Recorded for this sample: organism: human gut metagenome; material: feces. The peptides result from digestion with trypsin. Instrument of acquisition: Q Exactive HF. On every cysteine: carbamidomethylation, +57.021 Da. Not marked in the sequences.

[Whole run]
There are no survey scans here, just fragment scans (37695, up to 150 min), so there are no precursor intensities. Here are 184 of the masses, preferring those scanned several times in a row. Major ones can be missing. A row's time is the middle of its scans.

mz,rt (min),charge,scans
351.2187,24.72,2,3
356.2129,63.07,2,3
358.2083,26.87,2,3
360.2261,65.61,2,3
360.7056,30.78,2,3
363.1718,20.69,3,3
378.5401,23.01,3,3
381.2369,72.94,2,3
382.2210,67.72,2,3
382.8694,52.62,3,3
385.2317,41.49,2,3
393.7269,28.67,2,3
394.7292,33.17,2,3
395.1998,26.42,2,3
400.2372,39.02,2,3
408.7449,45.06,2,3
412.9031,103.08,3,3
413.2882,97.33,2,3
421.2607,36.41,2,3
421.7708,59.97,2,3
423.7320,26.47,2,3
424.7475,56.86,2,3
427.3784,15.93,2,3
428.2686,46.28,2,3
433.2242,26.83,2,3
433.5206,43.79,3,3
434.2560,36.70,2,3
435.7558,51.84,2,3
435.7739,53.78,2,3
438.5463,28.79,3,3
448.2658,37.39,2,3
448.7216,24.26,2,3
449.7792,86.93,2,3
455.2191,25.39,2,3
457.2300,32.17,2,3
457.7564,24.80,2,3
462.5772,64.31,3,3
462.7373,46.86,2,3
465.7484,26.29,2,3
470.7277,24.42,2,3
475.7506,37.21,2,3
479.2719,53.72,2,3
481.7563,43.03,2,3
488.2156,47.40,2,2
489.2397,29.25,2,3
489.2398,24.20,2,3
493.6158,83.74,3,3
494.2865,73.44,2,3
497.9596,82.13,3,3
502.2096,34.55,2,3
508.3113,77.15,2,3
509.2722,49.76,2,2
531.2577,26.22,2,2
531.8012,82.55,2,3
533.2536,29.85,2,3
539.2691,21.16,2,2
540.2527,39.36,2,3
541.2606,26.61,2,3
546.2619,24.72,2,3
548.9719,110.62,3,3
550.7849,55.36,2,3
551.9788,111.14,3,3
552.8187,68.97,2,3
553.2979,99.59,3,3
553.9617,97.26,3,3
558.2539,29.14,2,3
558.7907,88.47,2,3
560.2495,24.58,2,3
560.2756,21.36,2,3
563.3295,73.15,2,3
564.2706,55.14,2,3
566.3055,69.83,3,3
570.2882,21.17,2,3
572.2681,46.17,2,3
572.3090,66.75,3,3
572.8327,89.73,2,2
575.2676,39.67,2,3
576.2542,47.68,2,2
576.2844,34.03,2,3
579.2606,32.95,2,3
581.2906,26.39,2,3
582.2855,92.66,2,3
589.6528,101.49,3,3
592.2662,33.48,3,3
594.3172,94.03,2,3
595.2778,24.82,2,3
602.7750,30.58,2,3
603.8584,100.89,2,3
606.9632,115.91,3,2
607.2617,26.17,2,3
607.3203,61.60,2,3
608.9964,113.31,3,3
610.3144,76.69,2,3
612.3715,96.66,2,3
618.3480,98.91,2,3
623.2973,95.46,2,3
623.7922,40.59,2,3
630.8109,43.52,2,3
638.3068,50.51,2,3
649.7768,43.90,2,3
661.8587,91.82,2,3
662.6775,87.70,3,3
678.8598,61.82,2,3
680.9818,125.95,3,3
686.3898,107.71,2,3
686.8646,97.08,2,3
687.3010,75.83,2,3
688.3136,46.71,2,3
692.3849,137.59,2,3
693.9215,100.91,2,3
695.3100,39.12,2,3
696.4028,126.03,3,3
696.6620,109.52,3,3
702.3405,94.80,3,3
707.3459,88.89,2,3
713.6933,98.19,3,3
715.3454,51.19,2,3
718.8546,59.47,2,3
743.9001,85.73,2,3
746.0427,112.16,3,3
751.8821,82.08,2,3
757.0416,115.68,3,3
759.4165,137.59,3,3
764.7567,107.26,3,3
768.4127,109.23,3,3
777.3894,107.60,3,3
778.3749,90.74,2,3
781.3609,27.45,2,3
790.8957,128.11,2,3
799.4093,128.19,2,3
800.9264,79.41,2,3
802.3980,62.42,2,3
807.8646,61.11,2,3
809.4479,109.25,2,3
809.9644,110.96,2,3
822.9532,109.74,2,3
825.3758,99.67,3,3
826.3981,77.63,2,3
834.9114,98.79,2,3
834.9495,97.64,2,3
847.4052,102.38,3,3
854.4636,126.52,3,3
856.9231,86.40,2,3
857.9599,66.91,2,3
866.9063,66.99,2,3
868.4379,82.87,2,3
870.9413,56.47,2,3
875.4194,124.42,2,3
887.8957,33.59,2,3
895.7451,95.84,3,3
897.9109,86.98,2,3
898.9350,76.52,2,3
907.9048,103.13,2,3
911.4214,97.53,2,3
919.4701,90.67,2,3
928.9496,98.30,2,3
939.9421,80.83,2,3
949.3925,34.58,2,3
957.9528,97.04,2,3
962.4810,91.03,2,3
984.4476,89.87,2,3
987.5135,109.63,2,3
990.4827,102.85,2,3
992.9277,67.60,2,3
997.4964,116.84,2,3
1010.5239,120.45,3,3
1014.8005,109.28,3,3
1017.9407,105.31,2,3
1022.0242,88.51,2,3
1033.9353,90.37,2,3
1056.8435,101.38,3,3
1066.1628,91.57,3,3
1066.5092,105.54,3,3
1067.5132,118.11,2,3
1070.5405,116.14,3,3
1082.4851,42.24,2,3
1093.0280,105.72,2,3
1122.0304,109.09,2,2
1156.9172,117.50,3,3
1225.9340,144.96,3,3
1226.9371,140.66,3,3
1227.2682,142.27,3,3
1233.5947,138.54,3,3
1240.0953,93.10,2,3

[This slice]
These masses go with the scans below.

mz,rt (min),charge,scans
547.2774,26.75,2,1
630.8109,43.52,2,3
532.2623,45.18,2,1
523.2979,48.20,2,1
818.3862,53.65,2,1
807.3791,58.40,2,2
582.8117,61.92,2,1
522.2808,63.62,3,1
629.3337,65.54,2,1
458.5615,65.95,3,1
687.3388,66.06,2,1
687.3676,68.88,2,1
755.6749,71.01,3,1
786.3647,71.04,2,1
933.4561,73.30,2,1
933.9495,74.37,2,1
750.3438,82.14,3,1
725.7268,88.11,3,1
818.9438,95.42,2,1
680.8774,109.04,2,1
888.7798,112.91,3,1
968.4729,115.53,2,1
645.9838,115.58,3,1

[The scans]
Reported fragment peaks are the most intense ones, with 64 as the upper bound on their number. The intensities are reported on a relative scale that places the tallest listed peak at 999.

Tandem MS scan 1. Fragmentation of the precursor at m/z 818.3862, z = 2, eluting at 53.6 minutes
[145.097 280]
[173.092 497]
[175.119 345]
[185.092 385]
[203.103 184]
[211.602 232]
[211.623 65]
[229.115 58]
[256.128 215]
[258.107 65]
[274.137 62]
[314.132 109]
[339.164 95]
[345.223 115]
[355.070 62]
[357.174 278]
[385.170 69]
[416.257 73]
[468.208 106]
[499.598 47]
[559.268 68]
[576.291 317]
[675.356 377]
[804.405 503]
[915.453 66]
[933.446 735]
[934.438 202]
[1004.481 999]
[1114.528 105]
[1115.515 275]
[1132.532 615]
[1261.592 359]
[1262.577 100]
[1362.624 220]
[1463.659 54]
Plausible peptides:
* TATTEQAQ(deam)EVCAGIR	99%
Peaks accounted for:
ion	m/z
a2	145.097
b2	173.092
y1	175.119
internal TT-H2O	185.092
internal TT	203.103
b3-H2O	256.128
internal EQ	258.107
b3	274.137
y3	345.223
b4-H2O	357.174
y4	416.257
y5-NH3	559.268
y5	576.291
y6	675.356
y7	804.405
y8-H2O	915.453
y8	933.446
y9	1004.481
y10-H2O	1114.528
y10-NH3	1115.515
y10	1132.532
y11	1261.592
y12	1362.624
y13	1463.659

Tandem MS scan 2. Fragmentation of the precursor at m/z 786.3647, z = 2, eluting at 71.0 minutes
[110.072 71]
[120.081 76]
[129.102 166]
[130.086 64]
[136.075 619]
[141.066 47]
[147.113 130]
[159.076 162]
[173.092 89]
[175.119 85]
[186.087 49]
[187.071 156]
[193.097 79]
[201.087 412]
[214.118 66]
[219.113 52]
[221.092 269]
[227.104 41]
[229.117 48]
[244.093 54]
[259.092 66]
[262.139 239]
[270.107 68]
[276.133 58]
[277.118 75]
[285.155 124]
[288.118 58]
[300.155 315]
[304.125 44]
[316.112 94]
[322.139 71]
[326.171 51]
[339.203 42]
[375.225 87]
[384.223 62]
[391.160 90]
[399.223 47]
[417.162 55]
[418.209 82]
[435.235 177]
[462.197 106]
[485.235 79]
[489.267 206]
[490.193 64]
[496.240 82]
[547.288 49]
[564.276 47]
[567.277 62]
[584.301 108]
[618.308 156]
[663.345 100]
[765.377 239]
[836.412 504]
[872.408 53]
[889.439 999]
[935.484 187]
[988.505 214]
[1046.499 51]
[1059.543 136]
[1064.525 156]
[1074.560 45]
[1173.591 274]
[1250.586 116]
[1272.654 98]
Plausible peptides:
* YGTGEEVAFENIDK	99%
Peaks accounted for:
ion	m/z
imm(F)	120.081
y1-H2O	129.102
y1-NH3	130.086
imm(Y)	136.075
y1	147.113
a2	193.097
b2	221.092
y2	262.139
internal TGE-H2O	270.107
internal TGE	288.118
internal EVA	300.155
b3-H2O	304.125
internal GEE	316.112
b3	322.139
y3	375.225
internal FEN	391.160
internal TGEE	417.162
internal AFEN	462.197
y4	489.267
b5-H2O	490.193
y5	618.308
y6	765.377
y7	836.412
y8	935.484
y9	1064.525
y11	1250.586

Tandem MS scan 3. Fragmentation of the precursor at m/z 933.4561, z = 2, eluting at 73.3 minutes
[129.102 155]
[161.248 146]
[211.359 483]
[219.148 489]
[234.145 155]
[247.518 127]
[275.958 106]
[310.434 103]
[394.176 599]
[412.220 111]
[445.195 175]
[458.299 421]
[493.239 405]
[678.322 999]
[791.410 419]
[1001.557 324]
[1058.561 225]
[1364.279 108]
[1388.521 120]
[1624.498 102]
Plausible peptides:
* VFDGTSSNGPLLGQVCSK	90%
Peaks accounted for:
ion	m/z
y1-H2O	129.102
a2	219.148
y2	234.145
y3	394.176
y4	493.239
y6	678.322
y7	791.410
y9	1001.557
y10	1058.561

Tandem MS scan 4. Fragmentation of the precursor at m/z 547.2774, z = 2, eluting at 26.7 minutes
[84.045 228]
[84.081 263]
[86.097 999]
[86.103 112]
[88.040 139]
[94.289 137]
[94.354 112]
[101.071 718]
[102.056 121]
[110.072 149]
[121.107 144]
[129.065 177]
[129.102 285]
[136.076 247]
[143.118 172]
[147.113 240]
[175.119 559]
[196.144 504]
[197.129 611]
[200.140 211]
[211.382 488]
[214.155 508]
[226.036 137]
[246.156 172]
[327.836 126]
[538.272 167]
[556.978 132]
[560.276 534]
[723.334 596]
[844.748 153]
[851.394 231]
Plausible peptides: no peptide assigned

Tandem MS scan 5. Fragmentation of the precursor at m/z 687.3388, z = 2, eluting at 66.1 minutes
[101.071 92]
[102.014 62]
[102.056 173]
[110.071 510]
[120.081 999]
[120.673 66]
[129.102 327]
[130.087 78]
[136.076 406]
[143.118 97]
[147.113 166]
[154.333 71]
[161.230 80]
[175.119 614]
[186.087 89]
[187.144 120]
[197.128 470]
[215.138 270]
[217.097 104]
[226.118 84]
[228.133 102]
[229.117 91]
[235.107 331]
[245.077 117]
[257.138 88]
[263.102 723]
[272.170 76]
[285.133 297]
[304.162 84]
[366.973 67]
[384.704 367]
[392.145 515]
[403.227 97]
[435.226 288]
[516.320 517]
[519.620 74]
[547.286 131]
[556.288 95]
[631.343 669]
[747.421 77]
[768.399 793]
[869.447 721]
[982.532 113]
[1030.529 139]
Plausible peptides:
* FDELTHDLVER	99%
Peaks accounted for:
ion	m/z
imm(E)	102.056
imm(H)	110.071
imm(F)	120.081
y1	175.119
internal LT-CO	187.144
internal LT-H2O	197.128
internal LT	215.138
internal DL	229.117
a2	235.107
internal DE	245.077
b2	263.102
y2	304.162
y6++	384.704
b3	392.145
y3	403.227
y7++	435.226
y4	516.320
y9-H2O++	547.286
y9++	556.288
y5	631.343
y6	768.399
y7	869.447
y8	982.532

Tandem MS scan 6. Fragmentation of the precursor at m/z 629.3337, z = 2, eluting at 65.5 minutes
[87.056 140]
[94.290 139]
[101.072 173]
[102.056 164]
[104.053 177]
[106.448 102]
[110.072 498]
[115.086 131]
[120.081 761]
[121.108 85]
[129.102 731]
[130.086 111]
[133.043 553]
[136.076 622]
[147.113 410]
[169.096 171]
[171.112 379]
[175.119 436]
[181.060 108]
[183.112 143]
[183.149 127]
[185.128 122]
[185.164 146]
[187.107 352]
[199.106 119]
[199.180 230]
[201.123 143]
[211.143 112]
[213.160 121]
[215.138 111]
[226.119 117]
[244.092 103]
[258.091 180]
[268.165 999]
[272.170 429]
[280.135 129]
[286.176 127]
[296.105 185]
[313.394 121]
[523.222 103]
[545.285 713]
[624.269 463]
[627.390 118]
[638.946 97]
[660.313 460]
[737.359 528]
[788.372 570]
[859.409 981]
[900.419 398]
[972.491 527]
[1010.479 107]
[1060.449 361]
Plausible peptides:
* VSVLAQDICPR	99%
Peaks accounted for:
ion	m/z
imm(Q)	101.072
imm(C(cam))	133.043
b2-H2O	169.096
y1	175.119
b2	187.107
b3-H2O	268.165
y2	272.170
b3	286.176
y4	545.285
y5	660.313
y6	788.372
y7	859.409
y8	972.491

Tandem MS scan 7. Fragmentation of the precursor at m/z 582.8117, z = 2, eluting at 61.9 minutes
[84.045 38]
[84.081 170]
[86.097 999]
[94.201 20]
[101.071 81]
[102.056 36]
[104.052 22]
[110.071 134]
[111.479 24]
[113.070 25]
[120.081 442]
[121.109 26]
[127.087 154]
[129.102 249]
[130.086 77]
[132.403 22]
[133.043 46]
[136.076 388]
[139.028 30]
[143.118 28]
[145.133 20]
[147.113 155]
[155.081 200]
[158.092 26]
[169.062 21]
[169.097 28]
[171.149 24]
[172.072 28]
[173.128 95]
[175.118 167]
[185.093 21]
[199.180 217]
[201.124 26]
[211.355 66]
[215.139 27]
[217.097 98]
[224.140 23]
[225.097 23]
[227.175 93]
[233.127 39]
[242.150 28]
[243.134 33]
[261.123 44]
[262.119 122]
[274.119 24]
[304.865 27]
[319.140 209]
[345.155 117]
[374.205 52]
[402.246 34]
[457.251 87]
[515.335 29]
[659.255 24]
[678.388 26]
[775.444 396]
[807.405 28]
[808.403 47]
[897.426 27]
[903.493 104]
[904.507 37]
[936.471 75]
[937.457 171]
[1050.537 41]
Plausible peptides:
* FNGAPYIVQR	99%
Peaks accounted for:
ion	m/z
imm(Q-NH3)	84.045
imm(L/I)	86.097
imm(Q)	101.071
imm(F)	120.081
imm(Y)	136.076
y1-NH3	158.092
internal AP	169.097
internal NG	172.072
y1	175.118
internal PY-CO	233.127
internal PY	261.123
b2	262.119
b3	319.140
internal PYI	374.205
y3	402.246
y4	515.335
y5	678.388
y6	775.444
y8	903.493

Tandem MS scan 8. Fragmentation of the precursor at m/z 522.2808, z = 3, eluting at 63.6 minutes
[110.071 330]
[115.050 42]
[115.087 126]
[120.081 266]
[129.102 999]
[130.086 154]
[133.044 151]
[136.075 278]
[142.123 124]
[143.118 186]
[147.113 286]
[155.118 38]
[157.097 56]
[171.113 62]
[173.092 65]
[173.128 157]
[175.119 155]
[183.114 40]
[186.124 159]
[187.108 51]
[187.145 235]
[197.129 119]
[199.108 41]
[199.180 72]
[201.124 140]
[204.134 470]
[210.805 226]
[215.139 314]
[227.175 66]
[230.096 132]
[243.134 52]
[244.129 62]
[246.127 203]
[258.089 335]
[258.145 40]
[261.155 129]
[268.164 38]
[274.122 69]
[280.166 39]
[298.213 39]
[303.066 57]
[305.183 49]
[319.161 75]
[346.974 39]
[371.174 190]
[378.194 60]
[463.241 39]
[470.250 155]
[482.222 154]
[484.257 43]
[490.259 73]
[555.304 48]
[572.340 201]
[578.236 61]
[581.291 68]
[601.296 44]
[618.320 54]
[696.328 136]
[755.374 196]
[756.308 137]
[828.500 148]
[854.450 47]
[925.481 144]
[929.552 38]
Plausible peptides:
* GVPCLIAVHQNATGK	99%
Peaks accounted for:
ion	m/z
imm(H)	110.071
a2	129.102
y1-NH3	130.086
imm(C(cam))	133.044
y1	147.113
b2	157.097
y2-H2O	186.124
y2-NH3	187.108
y2	204.134
internal LIA	298.213
y3	305.183
internal PCL	371.174
y7++	378.194
y9++	463.241
y13+++	470.250
internal PCLI	484.257
y5	490.259
y6-NH3	601.296
y6	618.320
y7	755.374
y8	854.450
y9	925.481

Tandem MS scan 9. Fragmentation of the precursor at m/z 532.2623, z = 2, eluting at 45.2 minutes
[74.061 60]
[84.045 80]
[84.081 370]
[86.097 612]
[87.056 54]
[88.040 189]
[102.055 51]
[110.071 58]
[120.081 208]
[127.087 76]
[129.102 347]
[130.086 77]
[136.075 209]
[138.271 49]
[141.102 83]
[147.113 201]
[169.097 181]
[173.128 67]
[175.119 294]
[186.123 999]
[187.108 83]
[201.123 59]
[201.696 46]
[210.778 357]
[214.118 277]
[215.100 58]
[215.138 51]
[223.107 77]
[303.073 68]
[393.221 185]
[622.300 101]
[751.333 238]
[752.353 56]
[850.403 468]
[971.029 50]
Plausible peptides:
* NVVENDFAR	99%
Peaks accounted for:
ion	m/z
imm(E-H2O)	84.045
a1	87.056
imm(D)	88.040
imm(E)	102.055
imm(F)	120.081
y1	175.119
a2	186.123
b2	214.118
y3	393.221
y5	622.300
y6	751.333
y7	850.403

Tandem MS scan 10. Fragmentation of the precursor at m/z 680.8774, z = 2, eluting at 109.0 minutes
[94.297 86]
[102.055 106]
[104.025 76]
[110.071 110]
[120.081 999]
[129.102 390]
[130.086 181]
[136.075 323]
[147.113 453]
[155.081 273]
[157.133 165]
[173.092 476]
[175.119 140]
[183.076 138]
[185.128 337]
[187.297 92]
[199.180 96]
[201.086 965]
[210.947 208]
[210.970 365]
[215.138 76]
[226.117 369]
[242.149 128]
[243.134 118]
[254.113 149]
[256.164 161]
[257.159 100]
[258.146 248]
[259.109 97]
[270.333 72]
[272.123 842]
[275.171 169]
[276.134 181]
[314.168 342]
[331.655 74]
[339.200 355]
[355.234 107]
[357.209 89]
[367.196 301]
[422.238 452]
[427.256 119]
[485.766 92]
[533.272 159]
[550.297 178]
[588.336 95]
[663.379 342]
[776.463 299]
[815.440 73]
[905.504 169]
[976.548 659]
Plausible peptides:
* EAALAELLQFQK	99%
Peaks accounted for:
ion	m/z
a1	102.055
imm(F)	120.081
y1-H2O	129.102
y1-NH3	130.086
y1	147.113
internal AL-CO	157.133
a2	173.092
b2-H2O	183.076
internal AL	185.128
b2	201.086
internal EL-CO	215.138
internal LQ	242.149
internal EL	243.134
b3-H2O	254.113
internal AAL	256.164
y2-H2O	257.159
y2-NH3	258.146
b3	272.123
y2	275.171
internal QF	276.134
internal LAE	314.168
internal LLQ	355.234
b4-H2O	367.196
y3	422.238
internal LAEL	427.256
y4-NH3	533.272
y4	550.297
y5	663.379
y6	776.463
y7	905.504
y8	976.548

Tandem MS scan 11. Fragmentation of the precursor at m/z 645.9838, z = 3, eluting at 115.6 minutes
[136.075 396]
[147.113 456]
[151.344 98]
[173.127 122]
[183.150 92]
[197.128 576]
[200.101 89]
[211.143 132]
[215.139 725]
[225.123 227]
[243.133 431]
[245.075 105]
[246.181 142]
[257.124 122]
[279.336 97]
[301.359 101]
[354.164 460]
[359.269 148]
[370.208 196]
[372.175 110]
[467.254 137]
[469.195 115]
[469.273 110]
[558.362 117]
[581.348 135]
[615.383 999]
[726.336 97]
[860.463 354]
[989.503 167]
Plausible peptides:
* EIELEDAFENMGAQLVK	99%
Peaks accounted for:
ion	m/z
y1	147.113
internal AQ	200.101
a2	215.139
b2-H2O	225.123
b2	243.133
internal ED	245.075
y2	246.181
internal GAQ	257.124
b3-H2O	354.164
y3	359.269
internal GAQL	370.208
b3	372.175
b4-H2O	467.254
y5	558.362
y6	615.383
y13++	726.336
y8	860.463
y9	989.503

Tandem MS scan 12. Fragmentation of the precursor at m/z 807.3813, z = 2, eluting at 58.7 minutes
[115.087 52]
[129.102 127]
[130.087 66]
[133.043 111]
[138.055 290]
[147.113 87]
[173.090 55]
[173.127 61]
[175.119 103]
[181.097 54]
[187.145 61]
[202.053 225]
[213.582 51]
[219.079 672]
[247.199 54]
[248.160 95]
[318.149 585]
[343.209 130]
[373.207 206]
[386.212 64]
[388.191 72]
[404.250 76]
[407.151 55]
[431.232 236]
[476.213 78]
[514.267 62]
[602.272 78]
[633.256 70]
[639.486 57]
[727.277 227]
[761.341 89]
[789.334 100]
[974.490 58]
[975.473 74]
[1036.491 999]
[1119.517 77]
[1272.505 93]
Plausible peptides:
* AM(ox)VLM(ox)PGEGYEGVTK	99%
Peaks accounted for:
ion	m/z
y1-H2O	129.102
y1-NH3	130.087
y1	147.113
b2	219.079
y2	248.160
b3	318.149
y4	404.250
b4	431.232
b5-CH4SO	514.267
internal PGEGYE	633.256
y10	1036.491

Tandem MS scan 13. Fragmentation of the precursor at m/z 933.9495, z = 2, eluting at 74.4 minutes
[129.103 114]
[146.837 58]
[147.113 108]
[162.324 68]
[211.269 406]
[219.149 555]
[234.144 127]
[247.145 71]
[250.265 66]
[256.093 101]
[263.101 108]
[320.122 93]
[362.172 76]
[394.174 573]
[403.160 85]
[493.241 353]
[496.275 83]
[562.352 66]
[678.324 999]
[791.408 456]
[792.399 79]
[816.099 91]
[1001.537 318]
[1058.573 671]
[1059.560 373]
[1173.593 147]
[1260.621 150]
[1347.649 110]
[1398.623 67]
Compared with scan 3, this peptide measures about 0.99 Da heavier. The peaks in common include scan 3's y2, y3, y4, y6, y7, y9 and y10.
Plausible peptides:
* VFDGTSSN(deam)GPLLGQVCSK	98%
Peaks accounted for:
ion	m/z
y1-H2O	129.103
y1	147.113
a2	219.149
y2	234.144
b2	247.145
internal FD	263.101
internal FDG	320.122
b3	362.172
y3	394.174
y4	493.241
y6	678.324
y7	791.408
y9	1001.537
y10	1058.573
y11	1173.593
y12	1260.621
y13	1347.649

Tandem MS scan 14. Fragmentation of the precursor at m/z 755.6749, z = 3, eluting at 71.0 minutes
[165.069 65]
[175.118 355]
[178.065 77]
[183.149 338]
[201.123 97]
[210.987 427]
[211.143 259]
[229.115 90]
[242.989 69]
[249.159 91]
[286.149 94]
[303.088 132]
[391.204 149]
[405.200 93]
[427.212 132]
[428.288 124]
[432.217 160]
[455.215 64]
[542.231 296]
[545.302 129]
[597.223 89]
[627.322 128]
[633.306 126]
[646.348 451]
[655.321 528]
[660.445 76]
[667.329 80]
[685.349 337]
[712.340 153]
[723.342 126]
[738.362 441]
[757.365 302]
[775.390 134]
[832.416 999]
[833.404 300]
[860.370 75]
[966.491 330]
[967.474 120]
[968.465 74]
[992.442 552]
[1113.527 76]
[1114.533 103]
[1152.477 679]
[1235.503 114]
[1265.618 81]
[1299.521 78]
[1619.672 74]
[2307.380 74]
Plausible peptides:
* AFEHGITPIM(ox)CCGETLT(fo)QR	90%
Peaks accounted for:
ion	m/z
y1	175.118
internal PI-CO	183.149
internal PI	211.143
y2-NH3	286.149
b8++	427.212
y3	432.217
b5	542.231
y4	545.302
a6	627.322
y5	646.348
b6	655.321
b7-H2O	738.362
y6	775.390
y7	832.416
b9	966.491
y8	992.442
b10	1113.527
b10 13C	1114.533
y9	1152.477
y10-CH4SO	1235.503
y10	1299.521
b14	1619.672

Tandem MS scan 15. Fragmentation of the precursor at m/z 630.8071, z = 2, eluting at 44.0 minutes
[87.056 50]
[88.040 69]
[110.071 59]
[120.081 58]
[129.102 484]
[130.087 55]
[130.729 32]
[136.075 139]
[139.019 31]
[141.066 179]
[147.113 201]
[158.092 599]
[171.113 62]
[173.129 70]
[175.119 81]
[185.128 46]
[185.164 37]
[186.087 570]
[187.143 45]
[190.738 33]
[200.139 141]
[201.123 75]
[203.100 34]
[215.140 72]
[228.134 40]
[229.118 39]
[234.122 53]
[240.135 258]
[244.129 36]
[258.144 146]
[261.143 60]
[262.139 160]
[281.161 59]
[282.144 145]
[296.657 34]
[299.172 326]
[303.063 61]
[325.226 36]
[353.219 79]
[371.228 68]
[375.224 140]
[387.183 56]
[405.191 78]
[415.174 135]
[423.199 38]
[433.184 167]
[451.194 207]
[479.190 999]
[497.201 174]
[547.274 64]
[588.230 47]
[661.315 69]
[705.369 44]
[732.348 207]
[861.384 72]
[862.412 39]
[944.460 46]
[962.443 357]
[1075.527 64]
Plausible peptides:
* NALTEANGDIDK	99%
Peaks accounted for:
ion	m/z
a1	87.056
imm(D)	88.040
y1-H2O	129.102
y1-NH3	130.087
y1	147.113
a2	158.092
internal AL	185.128
b2	186.087
internal LT-CO	187.143
internal DI-CO	201.123
internal LT	215.140
internal DI	229.118
y2-H2O	244.129
y2	262.139
b3-H2O	281.161
b3-NH3	282.144
b3	299.172
y3	375.224
y5	547.274
y6	661.315
y7	732.348
y9	962.443
y10	1075.527

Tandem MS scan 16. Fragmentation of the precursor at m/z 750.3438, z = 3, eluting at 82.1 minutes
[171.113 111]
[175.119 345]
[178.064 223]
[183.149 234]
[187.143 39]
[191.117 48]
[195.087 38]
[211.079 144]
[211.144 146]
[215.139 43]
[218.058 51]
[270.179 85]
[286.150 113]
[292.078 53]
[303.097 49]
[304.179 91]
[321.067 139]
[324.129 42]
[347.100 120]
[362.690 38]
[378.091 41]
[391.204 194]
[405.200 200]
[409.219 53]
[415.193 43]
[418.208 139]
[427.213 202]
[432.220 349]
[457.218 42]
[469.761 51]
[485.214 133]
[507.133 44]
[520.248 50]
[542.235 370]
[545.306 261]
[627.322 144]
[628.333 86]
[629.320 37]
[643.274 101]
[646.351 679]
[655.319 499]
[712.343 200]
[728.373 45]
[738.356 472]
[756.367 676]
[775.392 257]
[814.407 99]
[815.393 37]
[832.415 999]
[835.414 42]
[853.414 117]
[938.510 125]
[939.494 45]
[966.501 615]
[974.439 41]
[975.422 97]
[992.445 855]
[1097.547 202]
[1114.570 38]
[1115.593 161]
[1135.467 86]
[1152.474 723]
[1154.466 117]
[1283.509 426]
Relative to scan 14, the neutral mass is about 15.99 Da lighter. The peaks in common include scan 14's y1, y3, y4, y5, y6, y7, y8 and y9. Shifted by that mass: scan 14's b10 to 1097.547, y10 to 1283.509.
Plausible peptides:
* AFEHGITPIMCCGETLT(fo)QR	90%
Peaks accounted for:
ion	m/z
internal GI	171.113
y1	175.119
internal PI-CO	183.149
internal IT-CO	187.143
a2	191.117
internal HG	195.087
internal PI	211.144
internal IT	215.139
internal CG	218.058
y2-NH3	286.150
internal MC	292.078
internal CC	321.067
internal EHG	324.129
internal CGE	347.100
internal CCG	378.091
internal HGIT	409.219
y3-NH3	415.193
b8-H2O++	418.208
b8++	427.213
y3	432.220
a4	457.218
b4	485.214
internal CCGE	507.133
b5	542.235
y4	545.306
a6	627.322
y5-NH3	629.320
y5	646.351
b6	655.319
a7	728.373
b7-H2O	738.356
b7	756.367
y6	775.392
y7-H2O	814.407
y7-NH3	815.393
y7	832.415
b8-H2O	835.414
b8	853.414
a9	938.510
b9	966.501
y8-H2O	974.439
y8-NH3	975.422
y8	992.445
b10	1097.547
y9	1152.474
y10	1283.509

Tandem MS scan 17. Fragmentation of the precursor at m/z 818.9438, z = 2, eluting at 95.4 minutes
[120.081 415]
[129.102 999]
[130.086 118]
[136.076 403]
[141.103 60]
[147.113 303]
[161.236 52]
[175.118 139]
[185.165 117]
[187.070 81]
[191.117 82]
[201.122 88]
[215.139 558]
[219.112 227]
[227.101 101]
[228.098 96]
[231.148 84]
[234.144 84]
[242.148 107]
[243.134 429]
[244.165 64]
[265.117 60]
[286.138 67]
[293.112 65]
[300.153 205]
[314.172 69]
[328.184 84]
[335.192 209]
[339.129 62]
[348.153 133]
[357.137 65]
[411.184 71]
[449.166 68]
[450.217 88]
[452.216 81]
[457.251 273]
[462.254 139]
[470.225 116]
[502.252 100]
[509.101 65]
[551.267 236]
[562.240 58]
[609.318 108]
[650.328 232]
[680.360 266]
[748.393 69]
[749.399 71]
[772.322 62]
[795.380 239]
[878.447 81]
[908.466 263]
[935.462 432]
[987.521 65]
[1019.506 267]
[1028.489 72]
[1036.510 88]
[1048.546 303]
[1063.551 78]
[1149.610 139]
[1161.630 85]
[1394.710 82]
Plausible peptides:
* KFAELLGEVVTDSTK	99%
Peaks accounted for:
ion	m/z
imm(F)	120.081
y1-H2O	129.102
y1-NH3	130.086
y1	147.113
internal GEV	286.138
internal LGE	300.153
internal AEL	314.172
internal EVV	328.184
y3	335.192
internal FAE	348.153
y4	450.217
y5	551.267
y6	650.328
y7	749.399
y8	878.447
y9	935.462
y10	1048.546
y11	1161.630

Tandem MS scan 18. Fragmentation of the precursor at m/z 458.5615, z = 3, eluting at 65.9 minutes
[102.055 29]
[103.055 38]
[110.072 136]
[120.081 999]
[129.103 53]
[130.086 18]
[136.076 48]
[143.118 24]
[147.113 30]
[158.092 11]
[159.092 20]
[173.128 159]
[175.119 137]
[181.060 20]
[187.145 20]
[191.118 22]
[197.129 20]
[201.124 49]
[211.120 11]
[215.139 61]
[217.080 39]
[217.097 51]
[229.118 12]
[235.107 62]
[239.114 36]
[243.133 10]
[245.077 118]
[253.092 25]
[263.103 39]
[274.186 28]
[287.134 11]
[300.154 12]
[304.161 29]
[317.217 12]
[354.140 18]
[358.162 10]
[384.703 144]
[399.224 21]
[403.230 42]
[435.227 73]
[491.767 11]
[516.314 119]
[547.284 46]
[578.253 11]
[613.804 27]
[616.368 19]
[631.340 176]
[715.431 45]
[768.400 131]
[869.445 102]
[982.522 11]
The same neutral mass as scan 5, in a different charge state and at about the same time. Recurring here: that scan's y3, y4, y5, y6, y6++, y7, y7++ and y8.
Plausible peptides:
* FDELTHDLVER	99%
Peaks accounted for:
ion	m/z
imm(E)	102.055
imm(H)	110.072
imm(F)	120.081
y1-NH3	158.092
y1	175.119
internal LT-CO	187.145
internal LT-H2O	197.129
internal DL-CO	201.124
internal TH-CO	211.120
internal LT	215.139
internal DE-CO	217.080
internal DL	229.118
a2	235.107
internal TH	239.114
internal EL	243.133
internal DE	245.077
internal HD	253.092
b2	263.103
y2-NH3	287.134
y2	304.161
internal THD	354.140
internal DEL	358.162
y6++	384.703
y3	403.230
y7++	435.227
y8++	491.767
y4	516.314
y9-H2O++	547.284
y10++	613.804
y5	631.340
y6	768.400
y7	869.445
y8	982.522

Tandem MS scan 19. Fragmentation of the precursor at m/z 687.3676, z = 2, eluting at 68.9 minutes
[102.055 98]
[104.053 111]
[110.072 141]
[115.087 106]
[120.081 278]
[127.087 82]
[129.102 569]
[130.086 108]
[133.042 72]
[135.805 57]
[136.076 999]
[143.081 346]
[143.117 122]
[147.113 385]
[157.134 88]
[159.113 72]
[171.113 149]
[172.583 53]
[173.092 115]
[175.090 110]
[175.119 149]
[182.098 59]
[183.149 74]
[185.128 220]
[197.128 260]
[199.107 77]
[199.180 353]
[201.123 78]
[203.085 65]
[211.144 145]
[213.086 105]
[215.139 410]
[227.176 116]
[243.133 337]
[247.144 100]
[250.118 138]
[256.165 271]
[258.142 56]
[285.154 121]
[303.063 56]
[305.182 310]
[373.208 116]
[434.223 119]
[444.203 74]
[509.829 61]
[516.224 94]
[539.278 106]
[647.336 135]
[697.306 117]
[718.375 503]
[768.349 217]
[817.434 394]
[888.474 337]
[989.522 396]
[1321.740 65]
Plausible peptides:
* AALETAVANVESAK	99%
Peaks accounted for:
ion	m/z
imm(E)	102.055
a2	115.087
y1-H2O	129.102
y1-NH3	130.086
b2	143.081
y1	147.113
y2-NH3	201.123
b3	256.165
internal VAN	285.154
y3	305.182
y4	434.223
b6-H2O	539.278
y6	647.336
y7	718.375
y8	817.434
y9	888.474
y10	989.522

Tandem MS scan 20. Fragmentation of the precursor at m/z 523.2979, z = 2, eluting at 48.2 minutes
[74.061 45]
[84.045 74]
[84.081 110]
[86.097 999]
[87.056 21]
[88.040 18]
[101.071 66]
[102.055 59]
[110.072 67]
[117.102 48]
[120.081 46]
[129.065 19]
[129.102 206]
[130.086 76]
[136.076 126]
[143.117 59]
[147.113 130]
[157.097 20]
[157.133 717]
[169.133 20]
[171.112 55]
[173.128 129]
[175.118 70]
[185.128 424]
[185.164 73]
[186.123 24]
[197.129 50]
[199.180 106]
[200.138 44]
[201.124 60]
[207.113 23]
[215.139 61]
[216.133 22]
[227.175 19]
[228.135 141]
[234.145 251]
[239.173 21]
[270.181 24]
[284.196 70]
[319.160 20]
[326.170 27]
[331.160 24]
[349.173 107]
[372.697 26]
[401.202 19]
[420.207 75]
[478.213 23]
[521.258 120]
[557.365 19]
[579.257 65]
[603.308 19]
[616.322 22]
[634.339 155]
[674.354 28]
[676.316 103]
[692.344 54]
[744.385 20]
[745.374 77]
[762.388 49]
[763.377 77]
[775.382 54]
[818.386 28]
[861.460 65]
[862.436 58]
Plausible peptides:
* AIVQLTADSK	99%
Peaks accounted for:
ion	m/z
imm(T)	74.061
imm(Q-NH3)	84.045
imm(K-NH3)	84.081
imm(L/I)	86.097
imm(D)	88.040
imm(Q)	101.071
y1-H2O	129.102
y1-NH3	130.086
y1	147.113
a2	157.133
b2	185.128
internal LT-H2O	197.129
internal VQ-CO	200.138
internal LT	215.139
y2-H2O	216.133
internal VQ	228.135
y2	234.145
b3	284.196
y3-H2O	331.160
y3	349.173
y7-H2O++	372.697
internal LTAD	401.202
y4	420.207
y5	521.258
y6-H2O	616.322
y6	634.339
y7-H2O	744.385
y7-NH3	745.374
y7	762.388
y8	861.460

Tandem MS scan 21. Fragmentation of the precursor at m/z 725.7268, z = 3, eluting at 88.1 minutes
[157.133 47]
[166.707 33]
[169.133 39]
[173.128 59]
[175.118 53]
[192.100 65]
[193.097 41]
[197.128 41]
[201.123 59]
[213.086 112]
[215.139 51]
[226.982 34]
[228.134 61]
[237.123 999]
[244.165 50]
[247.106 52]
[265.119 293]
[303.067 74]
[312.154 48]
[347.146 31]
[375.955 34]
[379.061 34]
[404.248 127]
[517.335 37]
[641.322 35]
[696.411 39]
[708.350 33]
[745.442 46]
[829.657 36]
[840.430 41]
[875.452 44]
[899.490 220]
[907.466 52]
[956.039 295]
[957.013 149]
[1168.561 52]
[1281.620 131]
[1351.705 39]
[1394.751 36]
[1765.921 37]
Plausible peptides:
* TYITERPVQEGGVDLLGTVK	90%
Peaks accounted for:
ion	m/z
internal PV-CO	169.133
internal TV-CO	173.128
internal PV	197.128
internal TV	201.123
internal IT	215.139
internal VQ	228.134
a2	237.123
b2-H2O	247.106
b2	265.119
y4	404.248
y5	517.335
y7	745.442
y17++	899.490
y18++	956.039
y14-NH3	1394.751

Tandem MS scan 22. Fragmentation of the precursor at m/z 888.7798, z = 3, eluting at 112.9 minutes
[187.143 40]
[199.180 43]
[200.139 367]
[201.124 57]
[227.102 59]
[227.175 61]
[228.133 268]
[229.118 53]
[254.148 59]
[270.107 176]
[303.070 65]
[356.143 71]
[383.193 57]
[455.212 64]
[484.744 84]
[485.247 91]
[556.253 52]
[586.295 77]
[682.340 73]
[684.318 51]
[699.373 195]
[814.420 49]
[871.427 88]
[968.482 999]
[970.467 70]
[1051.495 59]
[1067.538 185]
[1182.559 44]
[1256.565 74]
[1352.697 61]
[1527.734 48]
Plausible peptides:
* NLPEEVTQGTLEGDIVPGDITFYR selected as M+1	90%
Peaks accounted for:
ion	m/z
a2	200.139
internal VT	201.124
internal PE	227.102
b2	228.133
internal EV	229.118
internal VPG	254.148
internal PGD	270.107
internal PEE	356.143
internal PGDI	383.193
internal PEEV	455.212
y8++	484.744
y3	485.247
y4	586.295
b6	682.340
internal PEEVTQ	684.318
y5	699.373
y6	814.420
y7	871.427
b9	968.482
b10-H2O	1051.495
y9	1067.538
y12	1352.697

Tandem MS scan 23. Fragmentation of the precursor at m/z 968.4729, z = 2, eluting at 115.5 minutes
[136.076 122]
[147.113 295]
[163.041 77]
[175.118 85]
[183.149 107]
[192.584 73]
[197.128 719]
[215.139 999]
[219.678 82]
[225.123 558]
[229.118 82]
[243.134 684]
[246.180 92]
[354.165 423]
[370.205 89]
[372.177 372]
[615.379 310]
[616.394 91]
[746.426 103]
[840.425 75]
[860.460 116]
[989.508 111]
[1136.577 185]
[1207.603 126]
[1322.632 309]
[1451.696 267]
Same neutral mass as scan 11, in a different charge state and at about the same time. Shared peaks include scan 11's b2, b3, y1, y2, y6, y8 and y9.
Plausible peptides:
* EIELEDAFENMGAQLVK	99%
Peaks accounted for:
ion	m/z
y1	147.113
a2	215.139
b2-H2O	225.123
b2	243.134
y2	246.180
b3-H2O	354.165
internal GAQL	370.205
b3	372.177
y6	615.379
y7	746.426
y8	860.460
y9	989.508
y10	1136.577
y11	1207.603
y12	1322.632
y13	1451.696

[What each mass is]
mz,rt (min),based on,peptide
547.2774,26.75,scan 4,unknown
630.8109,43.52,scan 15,NALTEANGDIDK
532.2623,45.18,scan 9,NVVENDFAR
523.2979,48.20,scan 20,AIVQLTADSK
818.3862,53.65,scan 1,TATTEQAQ(deam)EVCAGIR
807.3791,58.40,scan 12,AM(ox)VLM(ox)PGEGYEGVTK
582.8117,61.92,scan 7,FNGAPYIVQR
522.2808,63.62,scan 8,GVPCLIAVHQNATGK
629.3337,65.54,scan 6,VSVLAQDICPR
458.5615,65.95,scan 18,FDELTHDLVER
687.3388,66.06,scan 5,FDELTHDLVER
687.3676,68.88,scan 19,AALETAVANVESAK
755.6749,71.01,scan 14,AFEHGITPIM(ox)CCGETLT(fo)QR
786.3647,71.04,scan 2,YGTGEEVAFENIDK
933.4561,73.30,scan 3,VFDGTSSNGPLLGQVCSK
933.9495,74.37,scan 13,VFDGTSSN(deam)GPLLGQVCSK
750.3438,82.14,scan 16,AFEHGITPIMCCGETLT(fo)QR
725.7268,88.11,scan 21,TYITERPVQEGGVDLLGTVK
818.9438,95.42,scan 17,KFAELLGEVVTDSTK
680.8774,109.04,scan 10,EAALAELLQFQK
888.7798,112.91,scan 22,NLPEEVTQGTLEGDIVPGDITFYR selected as M+1
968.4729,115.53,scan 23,EIELEDAFENMGAQLVK
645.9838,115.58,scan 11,EIELEDAFENMGAQLVK